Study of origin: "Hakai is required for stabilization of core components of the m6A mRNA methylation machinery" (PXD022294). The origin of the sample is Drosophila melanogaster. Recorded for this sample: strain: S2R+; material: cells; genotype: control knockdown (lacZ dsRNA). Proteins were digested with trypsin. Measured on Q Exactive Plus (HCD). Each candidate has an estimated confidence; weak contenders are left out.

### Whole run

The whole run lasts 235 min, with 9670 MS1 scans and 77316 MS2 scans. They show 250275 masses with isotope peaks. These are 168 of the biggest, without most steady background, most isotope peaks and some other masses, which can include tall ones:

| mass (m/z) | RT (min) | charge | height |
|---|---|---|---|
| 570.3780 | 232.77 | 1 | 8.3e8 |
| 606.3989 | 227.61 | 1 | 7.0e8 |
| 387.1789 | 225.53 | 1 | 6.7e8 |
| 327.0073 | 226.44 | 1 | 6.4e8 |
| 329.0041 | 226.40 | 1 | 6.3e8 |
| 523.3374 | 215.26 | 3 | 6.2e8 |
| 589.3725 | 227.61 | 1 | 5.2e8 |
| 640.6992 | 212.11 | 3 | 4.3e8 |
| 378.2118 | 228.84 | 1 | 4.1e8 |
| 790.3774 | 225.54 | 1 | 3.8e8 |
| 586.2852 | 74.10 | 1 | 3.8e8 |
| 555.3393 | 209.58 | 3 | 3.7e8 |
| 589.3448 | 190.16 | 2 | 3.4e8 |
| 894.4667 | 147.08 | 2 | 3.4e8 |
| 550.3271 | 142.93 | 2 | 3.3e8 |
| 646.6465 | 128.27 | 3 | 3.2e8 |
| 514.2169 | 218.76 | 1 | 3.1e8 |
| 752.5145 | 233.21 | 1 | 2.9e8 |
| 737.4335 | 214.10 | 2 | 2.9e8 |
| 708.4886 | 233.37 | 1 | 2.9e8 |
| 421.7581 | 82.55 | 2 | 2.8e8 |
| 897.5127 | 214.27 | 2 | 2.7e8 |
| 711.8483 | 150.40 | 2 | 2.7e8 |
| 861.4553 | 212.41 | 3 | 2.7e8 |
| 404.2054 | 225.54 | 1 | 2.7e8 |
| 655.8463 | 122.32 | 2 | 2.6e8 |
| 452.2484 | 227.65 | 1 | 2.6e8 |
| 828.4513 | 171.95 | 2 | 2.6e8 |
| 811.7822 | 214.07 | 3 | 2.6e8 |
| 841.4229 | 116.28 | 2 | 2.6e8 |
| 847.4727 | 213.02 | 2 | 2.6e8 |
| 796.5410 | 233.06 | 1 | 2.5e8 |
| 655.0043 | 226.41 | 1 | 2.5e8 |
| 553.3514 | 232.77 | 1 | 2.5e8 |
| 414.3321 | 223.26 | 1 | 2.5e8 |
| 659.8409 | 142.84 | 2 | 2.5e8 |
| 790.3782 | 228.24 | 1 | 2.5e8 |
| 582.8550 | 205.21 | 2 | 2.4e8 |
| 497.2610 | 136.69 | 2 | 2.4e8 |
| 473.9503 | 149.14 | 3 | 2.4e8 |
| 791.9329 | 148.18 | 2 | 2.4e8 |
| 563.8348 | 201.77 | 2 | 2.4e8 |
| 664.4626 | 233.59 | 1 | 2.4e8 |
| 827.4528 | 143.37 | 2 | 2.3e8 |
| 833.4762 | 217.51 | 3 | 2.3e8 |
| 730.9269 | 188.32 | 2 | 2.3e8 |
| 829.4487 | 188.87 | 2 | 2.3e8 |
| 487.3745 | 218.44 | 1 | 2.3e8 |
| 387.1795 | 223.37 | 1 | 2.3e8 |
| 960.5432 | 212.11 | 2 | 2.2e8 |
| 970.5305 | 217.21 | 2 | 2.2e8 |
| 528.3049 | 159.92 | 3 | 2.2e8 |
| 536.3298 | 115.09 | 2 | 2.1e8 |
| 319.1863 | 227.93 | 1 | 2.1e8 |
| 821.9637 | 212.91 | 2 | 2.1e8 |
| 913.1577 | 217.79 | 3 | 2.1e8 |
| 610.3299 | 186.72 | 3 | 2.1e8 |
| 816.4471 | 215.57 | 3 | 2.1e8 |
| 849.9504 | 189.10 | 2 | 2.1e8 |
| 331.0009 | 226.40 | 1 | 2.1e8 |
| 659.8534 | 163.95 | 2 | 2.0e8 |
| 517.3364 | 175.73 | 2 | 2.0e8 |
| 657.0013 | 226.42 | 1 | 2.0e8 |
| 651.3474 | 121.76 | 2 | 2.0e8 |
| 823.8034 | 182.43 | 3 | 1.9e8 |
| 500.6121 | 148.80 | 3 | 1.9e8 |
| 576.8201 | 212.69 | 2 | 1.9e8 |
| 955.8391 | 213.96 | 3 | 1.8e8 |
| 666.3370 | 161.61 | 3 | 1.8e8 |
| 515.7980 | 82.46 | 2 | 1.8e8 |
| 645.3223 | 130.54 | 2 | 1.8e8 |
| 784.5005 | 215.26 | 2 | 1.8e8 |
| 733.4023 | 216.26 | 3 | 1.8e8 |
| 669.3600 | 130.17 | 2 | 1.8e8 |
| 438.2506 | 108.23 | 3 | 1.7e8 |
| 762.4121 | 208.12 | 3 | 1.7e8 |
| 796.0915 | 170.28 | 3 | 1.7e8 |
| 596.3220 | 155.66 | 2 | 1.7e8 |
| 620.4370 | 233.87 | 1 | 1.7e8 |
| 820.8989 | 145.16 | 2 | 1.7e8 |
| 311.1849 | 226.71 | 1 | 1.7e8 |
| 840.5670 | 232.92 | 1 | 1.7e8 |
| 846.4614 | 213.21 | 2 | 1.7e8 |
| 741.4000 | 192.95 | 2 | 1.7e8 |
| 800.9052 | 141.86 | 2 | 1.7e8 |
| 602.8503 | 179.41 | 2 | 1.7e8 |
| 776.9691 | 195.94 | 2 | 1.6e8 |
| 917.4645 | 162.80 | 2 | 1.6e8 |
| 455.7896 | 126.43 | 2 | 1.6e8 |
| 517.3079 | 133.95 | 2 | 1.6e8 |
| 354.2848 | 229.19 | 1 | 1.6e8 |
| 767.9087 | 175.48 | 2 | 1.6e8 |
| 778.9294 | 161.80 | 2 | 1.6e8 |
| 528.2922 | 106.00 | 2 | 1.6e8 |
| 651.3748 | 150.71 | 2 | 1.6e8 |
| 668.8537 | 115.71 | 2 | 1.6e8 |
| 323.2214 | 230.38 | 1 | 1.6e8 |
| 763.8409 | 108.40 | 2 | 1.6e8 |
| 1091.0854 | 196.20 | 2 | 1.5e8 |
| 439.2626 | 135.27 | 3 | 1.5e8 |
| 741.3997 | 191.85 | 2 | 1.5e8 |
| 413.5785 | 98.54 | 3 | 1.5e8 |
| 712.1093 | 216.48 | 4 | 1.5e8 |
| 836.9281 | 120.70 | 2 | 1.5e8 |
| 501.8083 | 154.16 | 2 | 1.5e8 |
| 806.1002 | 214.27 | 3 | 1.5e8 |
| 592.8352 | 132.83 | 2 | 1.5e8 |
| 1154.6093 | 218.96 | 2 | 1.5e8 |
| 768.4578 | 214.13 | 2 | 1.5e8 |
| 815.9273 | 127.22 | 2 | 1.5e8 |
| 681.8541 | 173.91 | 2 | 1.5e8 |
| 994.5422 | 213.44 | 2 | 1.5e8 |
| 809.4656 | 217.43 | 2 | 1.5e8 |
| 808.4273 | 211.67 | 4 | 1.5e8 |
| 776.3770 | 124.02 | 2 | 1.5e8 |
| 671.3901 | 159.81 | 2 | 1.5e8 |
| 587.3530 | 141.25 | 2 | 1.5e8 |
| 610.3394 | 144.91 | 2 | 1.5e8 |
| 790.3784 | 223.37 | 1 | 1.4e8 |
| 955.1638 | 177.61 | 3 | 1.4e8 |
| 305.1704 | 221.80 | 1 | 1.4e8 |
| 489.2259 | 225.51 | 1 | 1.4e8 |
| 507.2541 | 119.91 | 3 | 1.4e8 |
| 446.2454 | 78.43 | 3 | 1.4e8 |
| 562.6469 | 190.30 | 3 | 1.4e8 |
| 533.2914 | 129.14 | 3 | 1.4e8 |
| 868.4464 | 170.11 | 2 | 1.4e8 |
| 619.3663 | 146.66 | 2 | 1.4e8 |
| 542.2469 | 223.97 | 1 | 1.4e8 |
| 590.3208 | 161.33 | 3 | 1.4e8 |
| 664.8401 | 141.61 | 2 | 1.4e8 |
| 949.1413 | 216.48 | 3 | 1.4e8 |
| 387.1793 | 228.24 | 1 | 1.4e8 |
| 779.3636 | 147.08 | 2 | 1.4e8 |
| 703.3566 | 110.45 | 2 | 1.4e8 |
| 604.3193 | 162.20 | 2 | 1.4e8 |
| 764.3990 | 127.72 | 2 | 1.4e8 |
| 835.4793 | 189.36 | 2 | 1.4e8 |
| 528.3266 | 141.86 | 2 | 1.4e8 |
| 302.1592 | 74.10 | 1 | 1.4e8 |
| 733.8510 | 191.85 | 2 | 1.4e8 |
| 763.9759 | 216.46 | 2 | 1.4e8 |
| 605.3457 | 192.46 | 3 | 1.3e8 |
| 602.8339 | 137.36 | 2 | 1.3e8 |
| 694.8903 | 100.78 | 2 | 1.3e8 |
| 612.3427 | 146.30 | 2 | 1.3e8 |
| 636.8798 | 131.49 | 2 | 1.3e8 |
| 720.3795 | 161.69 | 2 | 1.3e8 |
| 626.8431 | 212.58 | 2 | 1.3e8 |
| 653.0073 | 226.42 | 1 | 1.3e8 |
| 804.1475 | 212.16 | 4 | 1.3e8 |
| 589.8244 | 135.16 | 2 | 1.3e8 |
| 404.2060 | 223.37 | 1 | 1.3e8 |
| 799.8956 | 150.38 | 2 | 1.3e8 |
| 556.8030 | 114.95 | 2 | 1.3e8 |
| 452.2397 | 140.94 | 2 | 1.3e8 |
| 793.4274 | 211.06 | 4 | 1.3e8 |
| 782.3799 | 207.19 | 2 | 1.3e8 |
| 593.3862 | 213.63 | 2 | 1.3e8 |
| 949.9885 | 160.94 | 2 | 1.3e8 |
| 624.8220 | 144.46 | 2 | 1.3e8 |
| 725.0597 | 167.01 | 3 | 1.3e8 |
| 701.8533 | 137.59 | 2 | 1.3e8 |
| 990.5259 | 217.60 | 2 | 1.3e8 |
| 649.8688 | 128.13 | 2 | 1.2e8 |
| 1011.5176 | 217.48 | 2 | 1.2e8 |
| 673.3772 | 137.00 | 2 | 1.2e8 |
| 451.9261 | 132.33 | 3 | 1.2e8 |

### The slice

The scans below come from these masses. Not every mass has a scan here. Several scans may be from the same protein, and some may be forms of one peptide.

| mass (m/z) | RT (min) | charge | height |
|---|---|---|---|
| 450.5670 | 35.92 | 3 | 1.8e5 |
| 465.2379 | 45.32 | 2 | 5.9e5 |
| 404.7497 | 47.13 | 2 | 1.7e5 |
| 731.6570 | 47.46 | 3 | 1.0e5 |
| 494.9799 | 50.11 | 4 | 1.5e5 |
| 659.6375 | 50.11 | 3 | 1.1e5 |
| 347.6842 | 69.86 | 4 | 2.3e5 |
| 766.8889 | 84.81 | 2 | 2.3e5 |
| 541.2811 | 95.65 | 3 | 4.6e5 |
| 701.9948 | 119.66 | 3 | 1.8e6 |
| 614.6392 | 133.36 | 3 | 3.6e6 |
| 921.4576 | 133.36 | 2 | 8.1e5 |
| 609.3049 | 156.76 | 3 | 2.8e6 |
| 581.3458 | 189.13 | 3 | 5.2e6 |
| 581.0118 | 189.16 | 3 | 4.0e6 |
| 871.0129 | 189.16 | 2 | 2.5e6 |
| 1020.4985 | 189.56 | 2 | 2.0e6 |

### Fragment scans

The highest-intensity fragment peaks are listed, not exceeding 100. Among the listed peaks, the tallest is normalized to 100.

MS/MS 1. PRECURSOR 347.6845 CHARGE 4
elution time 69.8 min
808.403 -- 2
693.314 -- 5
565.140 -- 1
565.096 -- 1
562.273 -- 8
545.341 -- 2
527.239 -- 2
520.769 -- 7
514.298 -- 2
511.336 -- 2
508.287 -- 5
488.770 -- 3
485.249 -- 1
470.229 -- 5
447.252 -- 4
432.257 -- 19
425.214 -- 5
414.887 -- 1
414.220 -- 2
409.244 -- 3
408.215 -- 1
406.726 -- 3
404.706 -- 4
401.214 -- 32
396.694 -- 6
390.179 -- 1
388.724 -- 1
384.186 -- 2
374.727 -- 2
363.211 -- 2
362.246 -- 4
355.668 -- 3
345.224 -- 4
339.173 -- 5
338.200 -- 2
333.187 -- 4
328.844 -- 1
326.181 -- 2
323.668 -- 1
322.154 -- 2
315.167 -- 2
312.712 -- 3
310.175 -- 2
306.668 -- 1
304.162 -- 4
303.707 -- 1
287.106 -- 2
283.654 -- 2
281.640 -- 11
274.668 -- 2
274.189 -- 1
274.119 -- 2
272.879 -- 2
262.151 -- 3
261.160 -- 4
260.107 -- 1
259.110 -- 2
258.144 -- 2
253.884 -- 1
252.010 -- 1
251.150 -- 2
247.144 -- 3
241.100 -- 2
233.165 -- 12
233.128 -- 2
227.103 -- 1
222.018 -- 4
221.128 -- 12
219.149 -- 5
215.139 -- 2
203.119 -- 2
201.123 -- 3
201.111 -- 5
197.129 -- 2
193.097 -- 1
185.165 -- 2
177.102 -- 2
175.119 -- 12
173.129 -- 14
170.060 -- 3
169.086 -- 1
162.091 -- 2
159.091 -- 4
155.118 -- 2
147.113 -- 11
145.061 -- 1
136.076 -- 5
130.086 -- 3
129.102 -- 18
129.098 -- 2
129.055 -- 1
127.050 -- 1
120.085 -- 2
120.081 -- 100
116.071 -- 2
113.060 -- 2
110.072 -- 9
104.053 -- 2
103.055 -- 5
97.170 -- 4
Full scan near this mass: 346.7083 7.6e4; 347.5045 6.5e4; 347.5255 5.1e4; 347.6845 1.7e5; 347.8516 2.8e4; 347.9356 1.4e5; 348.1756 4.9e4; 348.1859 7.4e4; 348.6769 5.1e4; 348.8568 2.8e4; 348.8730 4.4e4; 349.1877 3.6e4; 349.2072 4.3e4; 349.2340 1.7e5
Peptide: FSLHM[Oxidation]NKIPER (very likely)
Protein: non-specific serine/threonine protein kinase (hppy, A1ZBH7)
Identified fragments:
104.053	imm M
110.072	imm H
120.081	imm F
175.119	y1+
201.111	y3++
304.162	y2+
384.186	y3-NH3+
390.179	internal M[Oxidation]NK
401.214	y3+
414.220	y10+++
485.249	b4+
488.770	y8-CH4SO++
514.298	y4+
520.769	y8++
527.239	internal HM[Oxidation]NK

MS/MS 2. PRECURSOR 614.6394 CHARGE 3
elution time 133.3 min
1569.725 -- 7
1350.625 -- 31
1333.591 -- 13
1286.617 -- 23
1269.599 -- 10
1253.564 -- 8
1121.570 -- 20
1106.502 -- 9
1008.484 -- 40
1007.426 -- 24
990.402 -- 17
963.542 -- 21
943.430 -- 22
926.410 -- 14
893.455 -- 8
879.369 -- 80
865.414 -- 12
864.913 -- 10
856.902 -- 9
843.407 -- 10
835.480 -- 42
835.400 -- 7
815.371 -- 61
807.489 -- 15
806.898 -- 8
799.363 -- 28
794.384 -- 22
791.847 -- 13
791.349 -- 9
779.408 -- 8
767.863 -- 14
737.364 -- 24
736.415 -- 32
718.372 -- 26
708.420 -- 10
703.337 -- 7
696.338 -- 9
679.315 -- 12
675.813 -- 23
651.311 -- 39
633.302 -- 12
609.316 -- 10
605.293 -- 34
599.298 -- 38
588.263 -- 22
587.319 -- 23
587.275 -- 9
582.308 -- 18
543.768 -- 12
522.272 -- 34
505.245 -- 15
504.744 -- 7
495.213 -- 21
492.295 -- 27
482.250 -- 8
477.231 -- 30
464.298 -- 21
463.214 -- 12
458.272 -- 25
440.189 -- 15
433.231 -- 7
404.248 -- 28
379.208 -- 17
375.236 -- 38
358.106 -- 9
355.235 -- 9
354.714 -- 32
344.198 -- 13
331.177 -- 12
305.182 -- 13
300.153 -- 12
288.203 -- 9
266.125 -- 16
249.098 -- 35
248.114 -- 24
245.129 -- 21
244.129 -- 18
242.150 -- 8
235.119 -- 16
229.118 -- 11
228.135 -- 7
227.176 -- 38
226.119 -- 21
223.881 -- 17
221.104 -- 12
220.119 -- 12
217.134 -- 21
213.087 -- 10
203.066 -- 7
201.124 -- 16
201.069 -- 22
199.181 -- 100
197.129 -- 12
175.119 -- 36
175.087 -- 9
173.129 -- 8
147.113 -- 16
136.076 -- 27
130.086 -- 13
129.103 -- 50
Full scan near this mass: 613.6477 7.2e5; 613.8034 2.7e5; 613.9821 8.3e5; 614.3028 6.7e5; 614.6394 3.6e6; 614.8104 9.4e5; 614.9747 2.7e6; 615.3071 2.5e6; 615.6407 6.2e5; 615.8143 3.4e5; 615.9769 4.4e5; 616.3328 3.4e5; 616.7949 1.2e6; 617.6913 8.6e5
Peptide: LLQHPFVQC[Nethylmaleimide]EM[Oxidation]SLR (near certain)
Protein: non-specific serine/threonine protein kinase (hppy, A1ZBH7)
Identified fragments:
175.119	y1+
199.181	a2+
227.176	b2+
288.203	y2+
344.198	internal PFV
355.235	b3+
375.236	y3+
379.208	internal LQH
440.189	y6++
458.272	y4-CH4SO+
464.298	a4+
492.295	b4+
495.213	y7-H2O++
505.245	y4-NH3+
522.272	y4+
587.319	y5-CH4SO+
633.302	y5-H2O+
651.311	y5+
675.813	y10++
708.420	a6+
736.415	b6+
799.363	y12-H2O++
807.489	a7+
815.371	y6-CH4SO+
835.480	b7+
864.913	y13++
865.414	y13++ iso1
879.369	y6+
943.430	y7-CH4SO+
963.542	b8+
990.402	y7-NH3+
1007.426	y7+
1106.502	y8+
1253.564	y9+
1286.617	y10-CH4SO+
1333.591	y10-NH3+
1350.625	y10+

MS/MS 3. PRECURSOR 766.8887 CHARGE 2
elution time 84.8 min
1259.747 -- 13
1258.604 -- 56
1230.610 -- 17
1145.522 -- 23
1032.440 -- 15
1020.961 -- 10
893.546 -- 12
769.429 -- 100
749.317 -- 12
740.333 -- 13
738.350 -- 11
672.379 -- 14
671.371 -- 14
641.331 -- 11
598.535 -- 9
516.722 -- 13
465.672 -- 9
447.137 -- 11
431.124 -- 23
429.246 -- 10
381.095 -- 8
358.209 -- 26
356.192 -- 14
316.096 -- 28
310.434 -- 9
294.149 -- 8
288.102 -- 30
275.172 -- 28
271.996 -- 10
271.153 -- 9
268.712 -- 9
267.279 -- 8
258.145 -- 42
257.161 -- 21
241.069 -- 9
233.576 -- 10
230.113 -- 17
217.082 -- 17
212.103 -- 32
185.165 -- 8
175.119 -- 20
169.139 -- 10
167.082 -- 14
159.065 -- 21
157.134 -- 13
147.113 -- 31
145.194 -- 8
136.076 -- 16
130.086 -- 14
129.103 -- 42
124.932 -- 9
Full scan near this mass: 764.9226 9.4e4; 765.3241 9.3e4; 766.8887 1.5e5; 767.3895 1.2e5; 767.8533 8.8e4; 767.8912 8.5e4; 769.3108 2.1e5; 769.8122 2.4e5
Peptide: RNPQDEYELIQK (near certain)
Protein: non-specific serine/threonine protein kinase (hppy, A1ZBH7)
Identified fragments:
129.103	y1-H2O+
130.086	y1-NH3+
136.076	imm Y
147.113	y1+
257.161	y2-H2O+
258.145	y2-NH3+
271.153	b2+
275.172	y2+
516.722	b8++
740.333	b6+
1032.440	b8+
1145.522	b9+
1230.610	a10+
1258.604	b10+

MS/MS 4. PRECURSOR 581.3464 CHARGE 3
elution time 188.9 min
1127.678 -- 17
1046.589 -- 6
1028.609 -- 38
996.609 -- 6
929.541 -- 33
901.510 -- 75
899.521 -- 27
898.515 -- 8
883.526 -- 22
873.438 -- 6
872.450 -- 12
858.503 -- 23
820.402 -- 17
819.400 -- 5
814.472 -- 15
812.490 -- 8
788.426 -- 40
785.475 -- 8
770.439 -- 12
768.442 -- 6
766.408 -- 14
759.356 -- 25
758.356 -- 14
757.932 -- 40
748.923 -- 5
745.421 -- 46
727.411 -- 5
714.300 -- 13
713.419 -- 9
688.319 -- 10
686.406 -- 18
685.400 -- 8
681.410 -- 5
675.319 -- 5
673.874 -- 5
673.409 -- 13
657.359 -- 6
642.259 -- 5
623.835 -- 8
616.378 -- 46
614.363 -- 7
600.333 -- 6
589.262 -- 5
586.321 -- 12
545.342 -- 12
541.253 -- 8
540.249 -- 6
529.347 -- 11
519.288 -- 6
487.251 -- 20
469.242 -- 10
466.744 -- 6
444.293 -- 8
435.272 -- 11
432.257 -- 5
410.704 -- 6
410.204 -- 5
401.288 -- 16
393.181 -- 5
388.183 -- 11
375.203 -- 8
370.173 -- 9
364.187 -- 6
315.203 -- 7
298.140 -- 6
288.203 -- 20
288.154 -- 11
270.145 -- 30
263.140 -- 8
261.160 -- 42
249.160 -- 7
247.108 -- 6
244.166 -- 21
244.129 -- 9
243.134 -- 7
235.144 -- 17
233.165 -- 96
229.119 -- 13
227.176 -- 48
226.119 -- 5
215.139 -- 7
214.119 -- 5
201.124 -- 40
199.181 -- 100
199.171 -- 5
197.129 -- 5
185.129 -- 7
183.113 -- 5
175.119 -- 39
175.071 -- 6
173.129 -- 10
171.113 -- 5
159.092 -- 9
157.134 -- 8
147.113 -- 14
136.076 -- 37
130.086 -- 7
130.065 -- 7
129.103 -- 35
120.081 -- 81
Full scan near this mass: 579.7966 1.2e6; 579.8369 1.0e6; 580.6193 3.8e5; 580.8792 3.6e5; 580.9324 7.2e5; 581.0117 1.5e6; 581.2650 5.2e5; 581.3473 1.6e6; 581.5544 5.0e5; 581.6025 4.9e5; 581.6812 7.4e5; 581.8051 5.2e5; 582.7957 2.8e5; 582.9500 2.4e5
Peptide: LLGSDKVVALESQLLR selected as M+1 (near certain)
Protein: non-specific serine/threonine protein kinase (hppy, A1ZBH7)
Identified fragments:
175.119	y1+
199.181	a2+
227.176	b2+
288.203	y2+
388.183	internal GSDK
401.288	y3+
529.347	y4+
616.378	y5+
713.419	b7+
727.411	b14++
745.421	y6+
748.923	y14-H2O++
757.932	y14++
812.490	b8+
814.472	y15++
858.503	y7+
883.526	b9+
929.541	y8+
996.609	b10+
1028.609	y9+
1127.678	y10+

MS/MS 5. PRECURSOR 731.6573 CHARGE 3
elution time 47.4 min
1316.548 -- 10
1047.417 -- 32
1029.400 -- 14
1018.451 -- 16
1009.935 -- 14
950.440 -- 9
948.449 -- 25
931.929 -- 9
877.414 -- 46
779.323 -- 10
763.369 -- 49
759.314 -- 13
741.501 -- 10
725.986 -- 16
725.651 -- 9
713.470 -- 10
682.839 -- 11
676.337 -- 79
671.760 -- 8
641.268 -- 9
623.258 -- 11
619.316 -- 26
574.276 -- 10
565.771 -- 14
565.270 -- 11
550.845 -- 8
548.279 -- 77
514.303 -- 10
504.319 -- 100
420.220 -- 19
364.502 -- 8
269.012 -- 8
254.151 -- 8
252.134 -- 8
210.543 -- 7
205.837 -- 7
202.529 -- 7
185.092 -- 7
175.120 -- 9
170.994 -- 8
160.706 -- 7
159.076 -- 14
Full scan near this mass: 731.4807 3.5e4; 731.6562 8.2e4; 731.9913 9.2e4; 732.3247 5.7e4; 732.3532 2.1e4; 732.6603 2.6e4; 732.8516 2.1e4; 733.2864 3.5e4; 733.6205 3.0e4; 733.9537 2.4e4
Peptide: SAGDGFSHSNSPTANSGAGATGSR (near certain)
Protein: non-specific serine/threonine protein kinase (hppy, A1ZBH7)
Identified fragments:
159.076	b2+
175.120	y1+
185.092	internal SP
420.220	y4+
548.279	y6+
565.270	y13-NH3++
565.771	y13-NH3++ iso1
619.316	y7+
623.258	b13++
676.337	y8+
725.651	precursor-H2O+++
725.986	precursor-NH3+++
763.369	y9+
877.414	y10+
931.929	y20++
948.449	y11+
1009.935	b23++
1029.400	b11-H2O+
1047.417	b11+
1316.548	b14+

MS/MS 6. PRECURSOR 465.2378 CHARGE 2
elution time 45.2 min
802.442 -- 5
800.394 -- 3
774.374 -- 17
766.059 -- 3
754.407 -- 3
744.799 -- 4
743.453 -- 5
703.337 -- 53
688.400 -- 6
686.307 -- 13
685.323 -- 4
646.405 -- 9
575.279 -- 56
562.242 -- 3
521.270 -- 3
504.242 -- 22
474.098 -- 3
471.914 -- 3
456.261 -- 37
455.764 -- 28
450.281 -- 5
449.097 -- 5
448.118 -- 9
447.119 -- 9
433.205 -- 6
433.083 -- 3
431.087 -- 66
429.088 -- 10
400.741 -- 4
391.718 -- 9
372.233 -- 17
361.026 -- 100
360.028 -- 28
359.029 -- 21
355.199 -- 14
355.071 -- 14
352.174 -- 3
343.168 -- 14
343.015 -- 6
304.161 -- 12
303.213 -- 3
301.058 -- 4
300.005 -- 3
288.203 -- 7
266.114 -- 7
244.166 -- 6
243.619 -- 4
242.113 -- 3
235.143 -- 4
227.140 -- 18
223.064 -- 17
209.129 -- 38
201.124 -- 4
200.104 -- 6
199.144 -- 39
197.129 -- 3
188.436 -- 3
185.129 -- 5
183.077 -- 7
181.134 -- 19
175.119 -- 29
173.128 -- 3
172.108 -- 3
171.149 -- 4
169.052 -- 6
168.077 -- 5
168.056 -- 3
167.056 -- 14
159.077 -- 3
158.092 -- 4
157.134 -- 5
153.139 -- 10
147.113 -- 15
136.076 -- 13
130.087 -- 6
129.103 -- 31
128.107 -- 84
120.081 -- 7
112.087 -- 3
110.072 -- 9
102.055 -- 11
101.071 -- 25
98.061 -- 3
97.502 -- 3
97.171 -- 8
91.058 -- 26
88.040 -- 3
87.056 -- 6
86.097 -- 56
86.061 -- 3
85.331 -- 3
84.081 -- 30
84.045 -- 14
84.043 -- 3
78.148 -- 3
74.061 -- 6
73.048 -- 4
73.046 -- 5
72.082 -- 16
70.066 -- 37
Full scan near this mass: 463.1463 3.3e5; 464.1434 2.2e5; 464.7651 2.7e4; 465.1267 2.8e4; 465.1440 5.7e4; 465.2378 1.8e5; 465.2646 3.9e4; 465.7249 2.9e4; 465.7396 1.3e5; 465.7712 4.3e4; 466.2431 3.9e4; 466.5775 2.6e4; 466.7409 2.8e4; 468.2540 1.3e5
Peptide: no peptide assigned

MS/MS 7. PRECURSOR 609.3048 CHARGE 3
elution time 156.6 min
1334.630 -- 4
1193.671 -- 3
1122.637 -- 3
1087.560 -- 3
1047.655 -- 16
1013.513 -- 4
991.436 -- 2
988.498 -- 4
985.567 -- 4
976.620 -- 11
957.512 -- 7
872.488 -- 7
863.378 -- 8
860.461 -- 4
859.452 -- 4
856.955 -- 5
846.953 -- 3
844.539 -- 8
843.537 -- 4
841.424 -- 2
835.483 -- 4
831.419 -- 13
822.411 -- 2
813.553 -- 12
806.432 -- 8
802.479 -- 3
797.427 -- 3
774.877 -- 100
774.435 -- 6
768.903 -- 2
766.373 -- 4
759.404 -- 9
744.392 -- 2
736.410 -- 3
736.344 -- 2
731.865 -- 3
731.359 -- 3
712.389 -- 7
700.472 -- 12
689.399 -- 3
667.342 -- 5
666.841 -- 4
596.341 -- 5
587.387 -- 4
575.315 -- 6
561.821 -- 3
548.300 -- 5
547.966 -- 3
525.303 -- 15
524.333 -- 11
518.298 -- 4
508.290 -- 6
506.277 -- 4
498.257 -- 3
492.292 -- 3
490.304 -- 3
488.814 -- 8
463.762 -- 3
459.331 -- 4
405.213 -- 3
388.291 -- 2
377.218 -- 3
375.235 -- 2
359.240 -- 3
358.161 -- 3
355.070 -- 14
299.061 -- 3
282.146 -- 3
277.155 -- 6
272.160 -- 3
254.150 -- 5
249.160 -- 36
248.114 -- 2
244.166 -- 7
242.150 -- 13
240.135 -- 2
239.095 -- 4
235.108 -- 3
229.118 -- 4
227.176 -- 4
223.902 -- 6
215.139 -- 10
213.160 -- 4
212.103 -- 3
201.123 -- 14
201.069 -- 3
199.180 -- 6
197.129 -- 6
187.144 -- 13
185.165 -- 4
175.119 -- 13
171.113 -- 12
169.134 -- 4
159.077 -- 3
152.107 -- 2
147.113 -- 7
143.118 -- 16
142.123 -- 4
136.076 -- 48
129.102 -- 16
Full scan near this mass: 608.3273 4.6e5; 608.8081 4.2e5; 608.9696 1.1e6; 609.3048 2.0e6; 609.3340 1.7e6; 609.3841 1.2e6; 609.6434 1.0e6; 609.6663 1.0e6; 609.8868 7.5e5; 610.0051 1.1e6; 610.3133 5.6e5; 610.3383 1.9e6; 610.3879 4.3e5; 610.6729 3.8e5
Against scan 2, this peptide measures about 16.00 Da lighter. The peaks in common include scan 2's b2+, b4+, b6+, b7+, y1+ and y3+. Moved by the same mass: scan 2's y4+ to 506.277, y6+ to 863.378, y7+ to 991.436, y10+ to 1334.630.
Peptide: LLQHPFVQC[Nethylmaleimide]EMSLR (very likely)
Protein: non-specific serine/threonine protein kinase (hppy, A1ZBH7)
Identified fragments:
175.119	y1+
199.180	a2+
227.176	b2+
375.235	y3+
492.292	b4+
506.277	y4+
736.344	y11++
736.410	b6+
835.483	b7+
863.378	y6+
991.436	y7+
1334.630	y10+
Probably mixed in: LTSM[Oxidation]ALAHLLYAPPSPK (3+, m/z 609.33): y1+ 147.113, b2+ 215.139, y2+ 244.166, y5+ 525.303, y6+ 596.341, y7+ 759.404, b8+ 841.424, y8+ 872.488, y9+ 985.567, y10+ 1122.637, y11+ 1193.671

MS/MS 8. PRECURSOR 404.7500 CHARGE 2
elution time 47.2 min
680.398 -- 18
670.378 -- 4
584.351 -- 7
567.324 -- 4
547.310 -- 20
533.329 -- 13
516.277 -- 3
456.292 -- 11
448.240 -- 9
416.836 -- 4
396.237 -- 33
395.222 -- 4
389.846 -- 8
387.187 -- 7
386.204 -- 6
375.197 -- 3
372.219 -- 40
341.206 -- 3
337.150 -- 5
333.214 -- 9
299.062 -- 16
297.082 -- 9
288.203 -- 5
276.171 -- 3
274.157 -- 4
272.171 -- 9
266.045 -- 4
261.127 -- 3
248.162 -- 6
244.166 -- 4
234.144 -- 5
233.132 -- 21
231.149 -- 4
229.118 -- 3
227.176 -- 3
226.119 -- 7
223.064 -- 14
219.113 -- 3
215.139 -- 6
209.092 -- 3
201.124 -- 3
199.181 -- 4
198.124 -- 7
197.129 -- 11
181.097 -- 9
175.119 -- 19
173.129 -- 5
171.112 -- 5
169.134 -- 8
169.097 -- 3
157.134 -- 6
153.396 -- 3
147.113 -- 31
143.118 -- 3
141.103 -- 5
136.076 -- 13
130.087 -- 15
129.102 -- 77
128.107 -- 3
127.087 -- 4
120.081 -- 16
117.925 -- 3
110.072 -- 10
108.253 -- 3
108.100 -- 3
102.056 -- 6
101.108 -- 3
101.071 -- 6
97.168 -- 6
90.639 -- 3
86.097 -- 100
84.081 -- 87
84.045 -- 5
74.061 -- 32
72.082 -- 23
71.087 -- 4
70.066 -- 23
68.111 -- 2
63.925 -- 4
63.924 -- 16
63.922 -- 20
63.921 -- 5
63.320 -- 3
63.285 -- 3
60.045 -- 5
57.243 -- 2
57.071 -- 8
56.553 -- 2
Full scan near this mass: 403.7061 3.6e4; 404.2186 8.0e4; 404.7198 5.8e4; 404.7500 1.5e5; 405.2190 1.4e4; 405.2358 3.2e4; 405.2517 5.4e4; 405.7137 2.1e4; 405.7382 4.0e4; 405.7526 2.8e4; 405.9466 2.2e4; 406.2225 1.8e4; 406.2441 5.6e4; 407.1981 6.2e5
Peptide: KFALTTK (very likely)
Protein: non-specific serine/threonine protein kinase (hppy, A1ZBH7)
Identified fragments:
74.061	imm T
84.081	imm K-NH3
86.097	imm L/I
101.108	a1+
120.081	imm F
129.102	y1-H2O+
130.087	y1-NH3+
147.113	y1+
248.162	y2+
272.171	b5-H2O++
276.171	b2+
396.237	precursor-NH3++
533.329	y5+
680.398	y6+

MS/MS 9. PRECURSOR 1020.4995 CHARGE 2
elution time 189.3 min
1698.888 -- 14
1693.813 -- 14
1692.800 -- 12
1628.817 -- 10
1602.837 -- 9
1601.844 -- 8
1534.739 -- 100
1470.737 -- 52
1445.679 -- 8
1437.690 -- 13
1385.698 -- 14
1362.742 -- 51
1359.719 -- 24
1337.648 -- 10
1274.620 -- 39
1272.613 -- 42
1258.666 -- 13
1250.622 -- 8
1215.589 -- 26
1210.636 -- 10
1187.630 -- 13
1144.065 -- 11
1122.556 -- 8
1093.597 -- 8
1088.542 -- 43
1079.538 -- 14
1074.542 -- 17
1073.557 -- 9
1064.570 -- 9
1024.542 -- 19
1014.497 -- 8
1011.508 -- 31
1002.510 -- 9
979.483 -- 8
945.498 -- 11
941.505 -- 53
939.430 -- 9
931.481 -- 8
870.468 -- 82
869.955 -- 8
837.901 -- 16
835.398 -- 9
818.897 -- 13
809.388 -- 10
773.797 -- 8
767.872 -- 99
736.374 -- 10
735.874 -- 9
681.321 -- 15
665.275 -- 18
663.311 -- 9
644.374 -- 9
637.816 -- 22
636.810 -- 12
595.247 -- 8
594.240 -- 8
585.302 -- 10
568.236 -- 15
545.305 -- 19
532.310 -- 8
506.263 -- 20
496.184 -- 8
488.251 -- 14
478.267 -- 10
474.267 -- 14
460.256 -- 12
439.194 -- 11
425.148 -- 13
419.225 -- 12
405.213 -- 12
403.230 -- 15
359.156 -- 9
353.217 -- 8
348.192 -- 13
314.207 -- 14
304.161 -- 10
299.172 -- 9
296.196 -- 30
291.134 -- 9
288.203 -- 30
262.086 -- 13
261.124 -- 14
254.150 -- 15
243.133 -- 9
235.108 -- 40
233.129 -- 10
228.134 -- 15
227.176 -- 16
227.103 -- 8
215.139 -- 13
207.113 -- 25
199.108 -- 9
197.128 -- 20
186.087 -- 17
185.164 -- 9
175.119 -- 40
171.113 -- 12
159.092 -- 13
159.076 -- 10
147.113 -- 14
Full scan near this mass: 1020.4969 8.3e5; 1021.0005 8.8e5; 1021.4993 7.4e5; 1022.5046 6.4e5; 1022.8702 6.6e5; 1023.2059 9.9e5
Peptide: SFIGTPYWM[Oxidation]APEVAAVER (near certain)
Protein: non-specific serine/threonine protein kinase (hppy, A1ZBH7)
Identified fragments:
159.076	internal GT
159.092	imm W
171.113	internal IG
175.119	y1+
199.108	internal TP
207.113	a2+
227.103	internal PE
233.129	internal PY-CO
235.108	b2+
261.124	internal PY
304.161	y2+
348.192	b3+
403.230	y3+
405.213	b4+
474.267	y4+
478.267	a5+
488.251	b5-H2O+
506.263	b5+
545.305	y5+
585.302	b6-H2O+
594.240	internal PYWM[Oxidation]
637.816	y11++
644.374	y6+
665.275	internal PYWM[Oxidation]A
735.874	y13-CH4SO++
736.374	y13-CH4SO++ iso1
767.872	y13++
809.388	y14-H2O++
837.901	y15-H2O++
870.468	y8+
941.505	y9+
1024.542	y10-CH4SO+
1088.542	y10+
1274.620	y11+
1437.690	y12+
1470.737	y13-CH4SO+
1534.739	y13+
1628.817	y15-CH4SO+
1692.800	y15+
1693.813	y15+ iso1

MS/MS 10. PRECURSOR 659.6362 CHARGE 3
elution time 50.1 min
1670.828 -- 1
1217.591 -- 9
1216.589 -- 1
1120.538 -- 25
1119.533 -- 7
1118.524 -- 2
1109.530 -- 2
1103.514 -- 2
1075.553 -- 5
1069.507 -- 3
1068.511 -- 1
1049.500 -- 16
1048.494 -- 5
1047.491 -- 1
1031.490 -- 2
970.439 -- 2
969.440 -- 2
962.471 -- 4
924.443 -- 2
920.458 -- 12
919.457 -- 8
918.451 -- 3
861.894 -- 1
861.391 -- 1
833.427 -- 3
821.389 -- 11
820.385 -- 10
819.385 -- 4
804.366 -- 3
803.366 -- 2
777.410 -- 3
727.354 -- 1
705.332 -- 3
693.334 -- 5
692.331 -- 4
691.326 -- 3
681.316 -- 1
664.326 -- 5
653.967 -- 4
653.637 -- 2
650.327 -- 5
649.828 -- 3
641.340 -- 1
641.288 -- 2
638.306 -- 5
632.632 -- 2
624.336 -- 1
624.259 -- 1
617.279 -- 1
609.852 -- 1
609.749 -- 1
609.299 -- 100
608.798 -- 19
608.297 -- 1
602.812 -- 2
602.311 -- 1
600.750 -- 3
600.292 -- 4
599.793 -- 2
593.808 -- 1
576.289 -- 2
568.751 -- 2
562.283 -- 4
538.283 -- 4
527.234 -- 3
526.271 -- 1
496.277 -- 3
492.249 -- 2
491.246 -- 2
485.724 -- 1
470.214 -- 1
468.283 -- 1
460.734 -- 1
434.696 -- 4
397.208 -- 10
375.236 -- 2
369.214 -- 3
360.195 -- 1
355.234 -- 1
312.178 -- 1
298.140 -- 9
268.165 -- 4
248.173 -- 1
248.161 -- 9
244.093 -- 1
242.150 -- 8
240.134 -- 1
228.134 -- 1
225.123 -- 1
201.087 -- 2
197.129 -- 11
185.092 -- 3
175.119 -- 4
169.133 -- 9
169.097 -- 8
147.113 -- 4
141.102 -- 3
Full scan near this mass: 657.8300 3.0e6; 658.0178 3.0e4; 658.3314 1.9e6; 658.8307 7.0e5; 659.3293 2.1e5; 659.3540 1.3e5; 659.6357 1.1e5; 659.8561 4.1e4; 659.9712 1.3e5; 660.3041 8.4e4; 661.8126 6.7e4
Peptide: [Acetyl]-AAAHSHHNANM[Oxidation]LSSDISR (very likely)
Protein: non-specific serine/threonine protein kinase (hppy, A1ZBH7)
Identified fragments:
175.119	y1+
185.092	b2+
228.134	a3+
375.236	y3+
434.696	b8++
470.214	b9++
527.234	b10++
600.750	b11++
617.279	b6+
638.306	precursor-CH4SO+++
653.637	precursor-H2O+++
653.967	precursor-NH3+++
664.326	y6+
777.410	y7+
861.391	y15++
861.894	y15++ iso1
924.443	y8+
1109.530	y10+

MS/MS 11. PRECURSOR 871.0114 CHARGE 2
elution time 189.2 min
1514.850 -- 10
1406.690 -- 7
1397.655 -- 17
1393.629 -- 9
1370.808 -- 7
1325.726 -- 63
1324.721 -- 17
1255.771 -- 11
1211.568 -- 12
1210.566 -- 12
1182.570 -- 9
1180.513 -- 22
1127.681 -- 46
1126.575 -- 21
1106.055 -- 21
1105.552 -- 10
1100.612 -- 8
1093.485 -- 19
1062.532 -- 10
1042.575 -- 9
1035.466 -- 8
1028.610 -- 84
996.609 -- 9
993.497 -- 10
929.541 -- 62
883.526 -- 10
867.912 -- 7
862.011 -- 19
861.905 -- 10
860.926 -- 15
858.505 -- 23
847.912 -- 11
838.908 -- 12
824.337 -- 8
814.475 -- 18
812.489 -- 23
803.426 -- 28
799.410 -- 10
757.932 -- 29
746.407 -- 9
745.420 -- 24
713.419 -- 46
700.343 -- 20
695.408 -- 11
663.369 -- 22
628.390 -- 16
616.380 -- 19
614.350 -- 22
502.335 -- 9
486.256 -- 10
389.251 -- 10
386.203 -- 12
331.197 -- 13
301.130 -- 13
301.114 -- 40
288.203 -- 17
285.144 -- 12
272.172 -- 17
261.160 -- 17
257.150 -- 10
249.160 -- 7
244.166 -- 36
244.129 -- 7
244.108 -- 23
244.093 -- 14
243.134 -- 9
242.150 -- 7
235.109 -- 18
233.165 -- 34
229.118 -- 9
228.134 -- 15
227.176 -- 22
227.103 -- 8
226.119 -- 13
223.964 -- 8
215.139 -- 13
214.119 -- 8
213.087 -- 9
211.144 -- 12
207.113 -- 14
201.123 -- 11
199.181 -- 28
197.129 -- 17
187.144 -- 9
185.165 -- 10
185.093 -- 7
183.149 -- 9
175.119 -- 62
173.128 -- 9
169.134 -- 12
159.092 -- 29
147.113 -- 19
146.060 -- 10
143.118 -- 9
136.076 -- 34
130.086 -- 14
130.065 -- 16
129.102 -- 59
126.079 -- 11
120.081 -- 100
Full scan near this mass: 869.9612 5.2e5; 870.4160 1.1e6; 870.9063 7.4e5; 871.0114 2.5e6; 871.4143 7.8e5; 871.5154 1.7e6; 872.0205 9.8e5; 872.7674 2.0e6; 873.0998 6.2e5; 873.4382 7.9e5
Peptide: LLGSDKVVALESQLLR (near certain)
Protein: non-specific serine/threonine protein kinase (hppy, A1ZBH7)
Identified fragments:
175.119	y1+
199.181	a2+
227.176	b2+
288.203	y2+
486.256	b5+
614.350	b6+
616.380	y5+
628.390	y11++
695.408	b7-H2O+
713.419	b7+
745.420	y6+
757.932	y14++
812.489	b8+
814.475	y15++
858.505	y7+
862.011	precursor-H2O++
883.526	b9+
929.541	y8+
996.609	b10+
1028.610	y9+
1127.681	y10+
1255.771	y11+
1370.808	y12+
1514.850	y14+

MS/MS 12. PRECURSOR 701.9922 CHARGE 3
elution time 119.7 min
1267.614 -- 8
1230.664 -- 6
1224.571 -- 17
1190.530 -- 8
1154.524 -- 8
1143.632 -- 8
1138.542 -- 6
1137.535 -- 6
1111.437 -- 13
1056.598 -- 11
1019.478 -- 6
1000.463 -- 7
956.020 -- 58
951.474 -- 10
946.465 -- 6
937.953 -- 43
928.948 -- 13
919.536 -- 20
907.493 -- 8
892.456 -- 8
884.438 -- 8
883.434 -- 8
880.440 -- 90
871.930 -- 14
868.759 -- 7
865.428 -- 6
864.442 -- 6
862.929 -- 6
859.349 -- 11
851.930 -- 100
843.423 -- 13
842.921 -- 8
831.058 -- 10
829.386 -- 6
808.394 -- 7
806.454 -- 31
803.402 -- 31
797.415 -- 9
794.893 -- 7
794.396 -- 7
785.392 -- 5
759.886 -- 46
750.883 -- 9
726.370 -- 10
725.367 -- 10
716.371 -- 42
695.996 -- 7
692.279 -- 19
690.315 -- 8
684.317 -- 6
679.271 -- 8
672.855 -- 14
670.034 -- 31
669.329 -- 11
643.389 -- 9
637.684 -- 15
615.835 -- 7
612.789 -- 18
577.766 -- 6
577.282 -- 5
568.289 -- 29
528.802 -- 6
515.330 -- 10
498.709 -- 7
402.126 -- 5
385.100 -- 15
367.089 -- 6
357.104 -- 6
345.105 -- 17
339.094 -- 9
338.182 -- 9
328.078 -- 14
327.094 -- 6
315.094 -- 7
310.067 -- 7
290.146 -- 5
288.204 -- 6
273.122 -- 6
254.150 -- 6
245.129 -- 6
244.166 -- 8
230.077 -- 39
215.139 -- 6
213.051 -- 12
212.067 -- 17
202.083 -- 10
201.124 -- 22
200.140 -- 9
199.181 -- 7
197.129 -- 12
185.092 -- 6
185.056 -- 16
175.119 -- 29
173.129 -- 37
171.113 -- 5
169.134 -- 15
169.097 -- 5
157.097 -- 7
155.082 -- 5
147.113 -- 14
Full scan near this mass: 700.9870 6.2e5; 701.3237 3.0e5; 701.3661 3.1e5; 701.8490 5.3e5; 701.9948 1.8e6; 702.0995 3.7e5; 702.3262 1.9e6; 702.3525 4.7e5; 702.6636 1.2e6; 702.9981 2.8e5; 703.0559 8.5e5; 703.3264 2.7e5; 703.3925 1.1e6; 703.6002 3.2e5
Peptide: DNDGPSSSNSSHLYQNLLR (near certain)
Protein: non-specific serine/threonine protein kinase (hppy, A1ZBH7)
Identified fragments:
155.082	internal GP
157.097	internal PS-CO
175.119	y1+
185.092	internal PS
202.083	a2+
212.067	b2-H2O+
213.051	b2-NH3+
230.077	b2+
288.204	y2+
327.094	b3-H2O+
328.078	b3-NH3+
338.182	internal SHL
345.105	b3+
385.100	b4-NH3+
402.126	b4+
515.330	y4+
528.802	y8++
615.835	y10++
643.389	y5+
672.855	y11++
695.996	precursor-H2O+++
716.371	y12++
750.883	y13-H2O++
759.886	y13++
794.396	y14-H2O++
794.893	y14-NH3++
803.402	y14++
806.454	y6+
842.921	y15-H2O++
843.423	y15-NH3++
851.930	y15++
871.930	y16-NH3++
880.440	y16++
919.536	y7+
928.948	y17-H2O++
937.953	y17++
1056.598	y8+
1143.632	y9+
1230.664	y10+

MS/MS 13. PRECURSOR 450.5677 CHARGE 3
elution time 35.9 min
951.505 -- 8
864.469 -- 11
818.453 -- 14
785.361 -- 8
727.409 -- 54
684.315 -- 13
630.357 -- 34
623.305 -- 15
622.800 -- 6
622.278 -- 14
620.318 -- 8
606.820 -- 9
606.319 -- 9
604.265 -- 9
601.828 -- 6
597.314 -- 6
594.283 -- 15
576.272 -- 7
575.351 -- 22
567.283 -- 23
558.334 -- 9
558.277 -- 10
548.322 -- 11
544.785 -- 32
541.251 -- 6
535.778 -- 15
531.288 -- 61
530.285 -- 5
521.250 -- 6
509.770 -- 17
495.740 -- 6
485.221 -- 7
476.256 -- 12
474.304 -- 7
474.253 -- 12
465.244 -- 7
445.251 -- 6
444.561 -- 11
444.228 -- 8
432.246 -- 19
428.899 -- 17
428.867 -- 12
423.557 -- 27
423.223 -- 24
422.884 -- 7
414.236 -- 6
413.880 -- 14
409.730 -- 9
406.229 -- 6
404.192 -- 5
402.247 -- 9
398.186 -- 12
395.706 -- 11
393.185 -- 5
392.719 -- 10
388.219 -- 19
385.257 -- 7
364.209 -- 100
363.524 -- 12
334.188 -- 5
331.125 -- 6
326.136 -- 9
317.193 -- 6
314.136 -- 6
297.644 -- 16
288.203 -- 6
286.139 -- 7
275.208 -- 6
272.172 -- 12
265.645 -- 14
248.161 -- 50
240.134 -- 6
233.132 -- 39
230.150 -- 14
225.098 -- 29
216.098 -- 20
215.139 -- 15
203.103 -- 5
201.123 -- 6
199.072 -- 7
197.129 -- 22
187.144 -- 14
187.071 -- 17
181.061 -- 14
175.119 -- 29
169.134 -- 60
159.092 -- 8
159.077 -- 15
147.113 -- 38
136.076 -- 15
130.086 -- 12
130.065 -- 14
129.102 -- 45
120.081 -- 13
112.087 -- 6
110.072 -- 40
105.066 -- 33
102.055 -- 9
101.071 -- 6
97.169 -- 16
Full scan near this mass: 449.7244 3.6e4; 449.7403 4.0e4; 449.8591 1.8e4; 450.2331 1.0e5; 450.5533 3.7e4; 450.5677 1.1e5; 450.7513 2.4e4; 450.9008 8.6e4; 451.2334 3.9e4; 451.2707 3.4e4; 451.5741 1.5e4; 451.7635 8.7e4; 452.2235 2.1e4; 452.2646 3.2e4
Peptide: unassigned

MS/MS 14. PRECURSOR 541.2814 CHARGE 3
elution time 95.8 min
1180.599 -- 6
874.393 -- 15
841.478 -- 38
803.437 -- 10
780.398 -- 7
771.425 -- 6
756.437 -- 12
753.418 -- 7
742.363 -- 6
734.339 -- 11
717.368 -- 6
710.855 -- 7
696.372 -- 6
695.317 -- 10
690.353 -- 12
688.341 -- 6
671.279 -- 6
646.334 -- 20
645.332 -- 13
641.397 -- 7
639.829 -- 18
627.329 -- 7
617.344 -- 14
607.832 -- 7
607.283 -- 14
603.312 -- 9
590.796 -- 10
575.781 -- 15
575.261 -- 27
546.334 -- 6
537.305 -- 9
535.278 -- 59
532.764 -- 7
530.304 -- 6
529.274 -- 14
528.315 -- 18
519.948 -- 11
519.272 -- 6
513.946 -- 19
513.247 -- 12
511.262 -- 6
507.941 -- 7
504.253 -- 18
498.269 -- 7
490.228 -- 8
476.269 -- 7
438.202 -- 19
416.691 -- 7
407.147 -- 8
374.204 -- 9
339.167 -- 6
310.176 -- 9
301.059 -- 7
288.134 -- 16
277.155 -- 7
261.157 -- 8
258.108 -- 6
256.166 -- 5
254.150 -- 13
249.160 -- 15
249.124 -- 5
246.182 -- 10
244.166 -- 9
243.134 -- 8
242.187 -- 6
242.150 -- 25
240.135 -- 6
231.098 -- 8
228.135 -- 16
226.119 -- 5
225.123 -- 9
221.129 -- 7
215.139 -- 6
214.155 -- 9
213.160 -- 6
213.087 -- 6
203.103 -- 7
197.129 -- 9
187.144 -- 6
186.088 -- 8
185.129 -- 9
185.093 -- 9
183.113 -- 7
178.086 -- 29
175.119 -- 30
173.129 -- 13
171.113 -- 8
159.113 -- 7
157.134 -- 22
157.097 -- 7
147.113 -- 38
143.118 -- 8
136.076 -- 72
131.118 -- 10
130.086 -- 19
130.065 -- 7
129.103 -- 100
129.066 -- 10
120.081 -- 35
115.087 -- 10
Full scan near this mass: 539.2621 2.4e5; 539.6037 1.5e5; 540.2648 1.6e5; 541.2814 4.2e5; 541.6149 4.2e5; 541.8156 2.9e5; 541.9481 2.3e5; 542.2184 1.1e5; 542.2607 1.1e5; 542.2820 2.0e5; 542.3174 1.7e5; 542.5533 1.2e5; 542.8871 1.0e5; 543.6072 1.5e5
Peptide: ETLKGLEYLHSM[Oxidation]GK (near certain)
Protein: non-specific serine/threonine protein kinase (hppy, A1ZBH7)
Identified fragments:
129.103	y1-H2O+
130.086	y1-NH3+
136.076	imm Y
147.113	y1+
203.103	a2+
213.087	b2-H2O+
231.098	b2+
288.134	y5++
374.204	y4-CH4SO+
438.202	y4+
498.269	y13+++
511.262	y5-CH4SO+
519.948	precursor-CH4SO+++
535.278	precursor-H2O+++
575.261	y5+
575.781	y10++
607.832	y11-CH4SO++
627.329	b11-H2O++
639.829	y11++
688.341	y6+
696.372	y12++
753.418	b7-H2O+
771.425	b7+

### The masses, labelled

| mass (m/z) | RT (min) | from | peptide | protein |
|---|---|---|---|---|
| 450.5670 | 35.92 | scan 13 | unknown | - |
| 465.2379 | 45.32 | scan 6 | unknown | - |
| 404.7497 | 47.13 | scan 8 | KFALTTK | hppy |
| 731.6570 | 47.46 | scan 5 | SAGDGFSHSNSPTANSGAGATGSR | hppy |
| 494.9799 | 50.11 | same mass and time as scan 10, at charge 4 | [Acetyl]-AAAHSHHNANM[Oxidation]LSSDISR | hppy |
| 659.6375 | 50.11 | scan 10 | [Acetyl]-AAAHSHHNANM[Oxidation]LSSDISR | hppy |
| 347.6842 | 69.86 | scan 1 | FSLHM[Oxidation]NKIPER | hppy |
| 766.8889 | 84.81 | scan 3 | RNPQDEYELIQK | hppy |
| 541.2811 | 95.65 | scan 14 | ETLKGLEYLHSM[Oxidation]GK | hppy |
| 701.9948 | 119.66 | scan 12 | DNDGPSSSNSSHLYQNLLR | hppy |
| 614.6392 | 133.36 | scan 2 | LLQHPFVQC[Nethylmaleimide]EM[Oxidation]SLR | hppy |
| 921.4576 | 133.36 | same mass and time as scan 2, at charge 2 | LLQHPFVQC[Nethylmaleimide]EM[Oxidation]SLR | hppy |
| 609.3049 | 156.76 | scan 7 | LLQHPFVQC[Nethylmaleimide]EMSLR | hppy |
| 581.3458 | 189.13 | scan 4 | LLGSDKVVALESQLLR selected as M+1 | hppy |
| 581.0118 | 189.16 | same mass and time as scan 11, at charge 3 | LLGSDKVVALESQLLR | hppy |
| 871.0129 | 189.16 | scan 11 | LLGSDKVVALESQLLR | hppy |
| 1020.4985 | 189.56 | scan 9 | SFIGTPYWM[Oxidation]APEVAAVER | hppy |

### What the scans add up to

- Scans 1, 2, 3, 4, 5, 7, 8, 9, 10, 11, 12 and 14: 10 peptides of non-specific serine/threonine protein kinase (hppy, A1ZBH7). These scans cover residues 2-31, 129-142, 180-197, 277-290, 694-736, 943-953, 958-964 and 1181-1196 of its 1218 residues.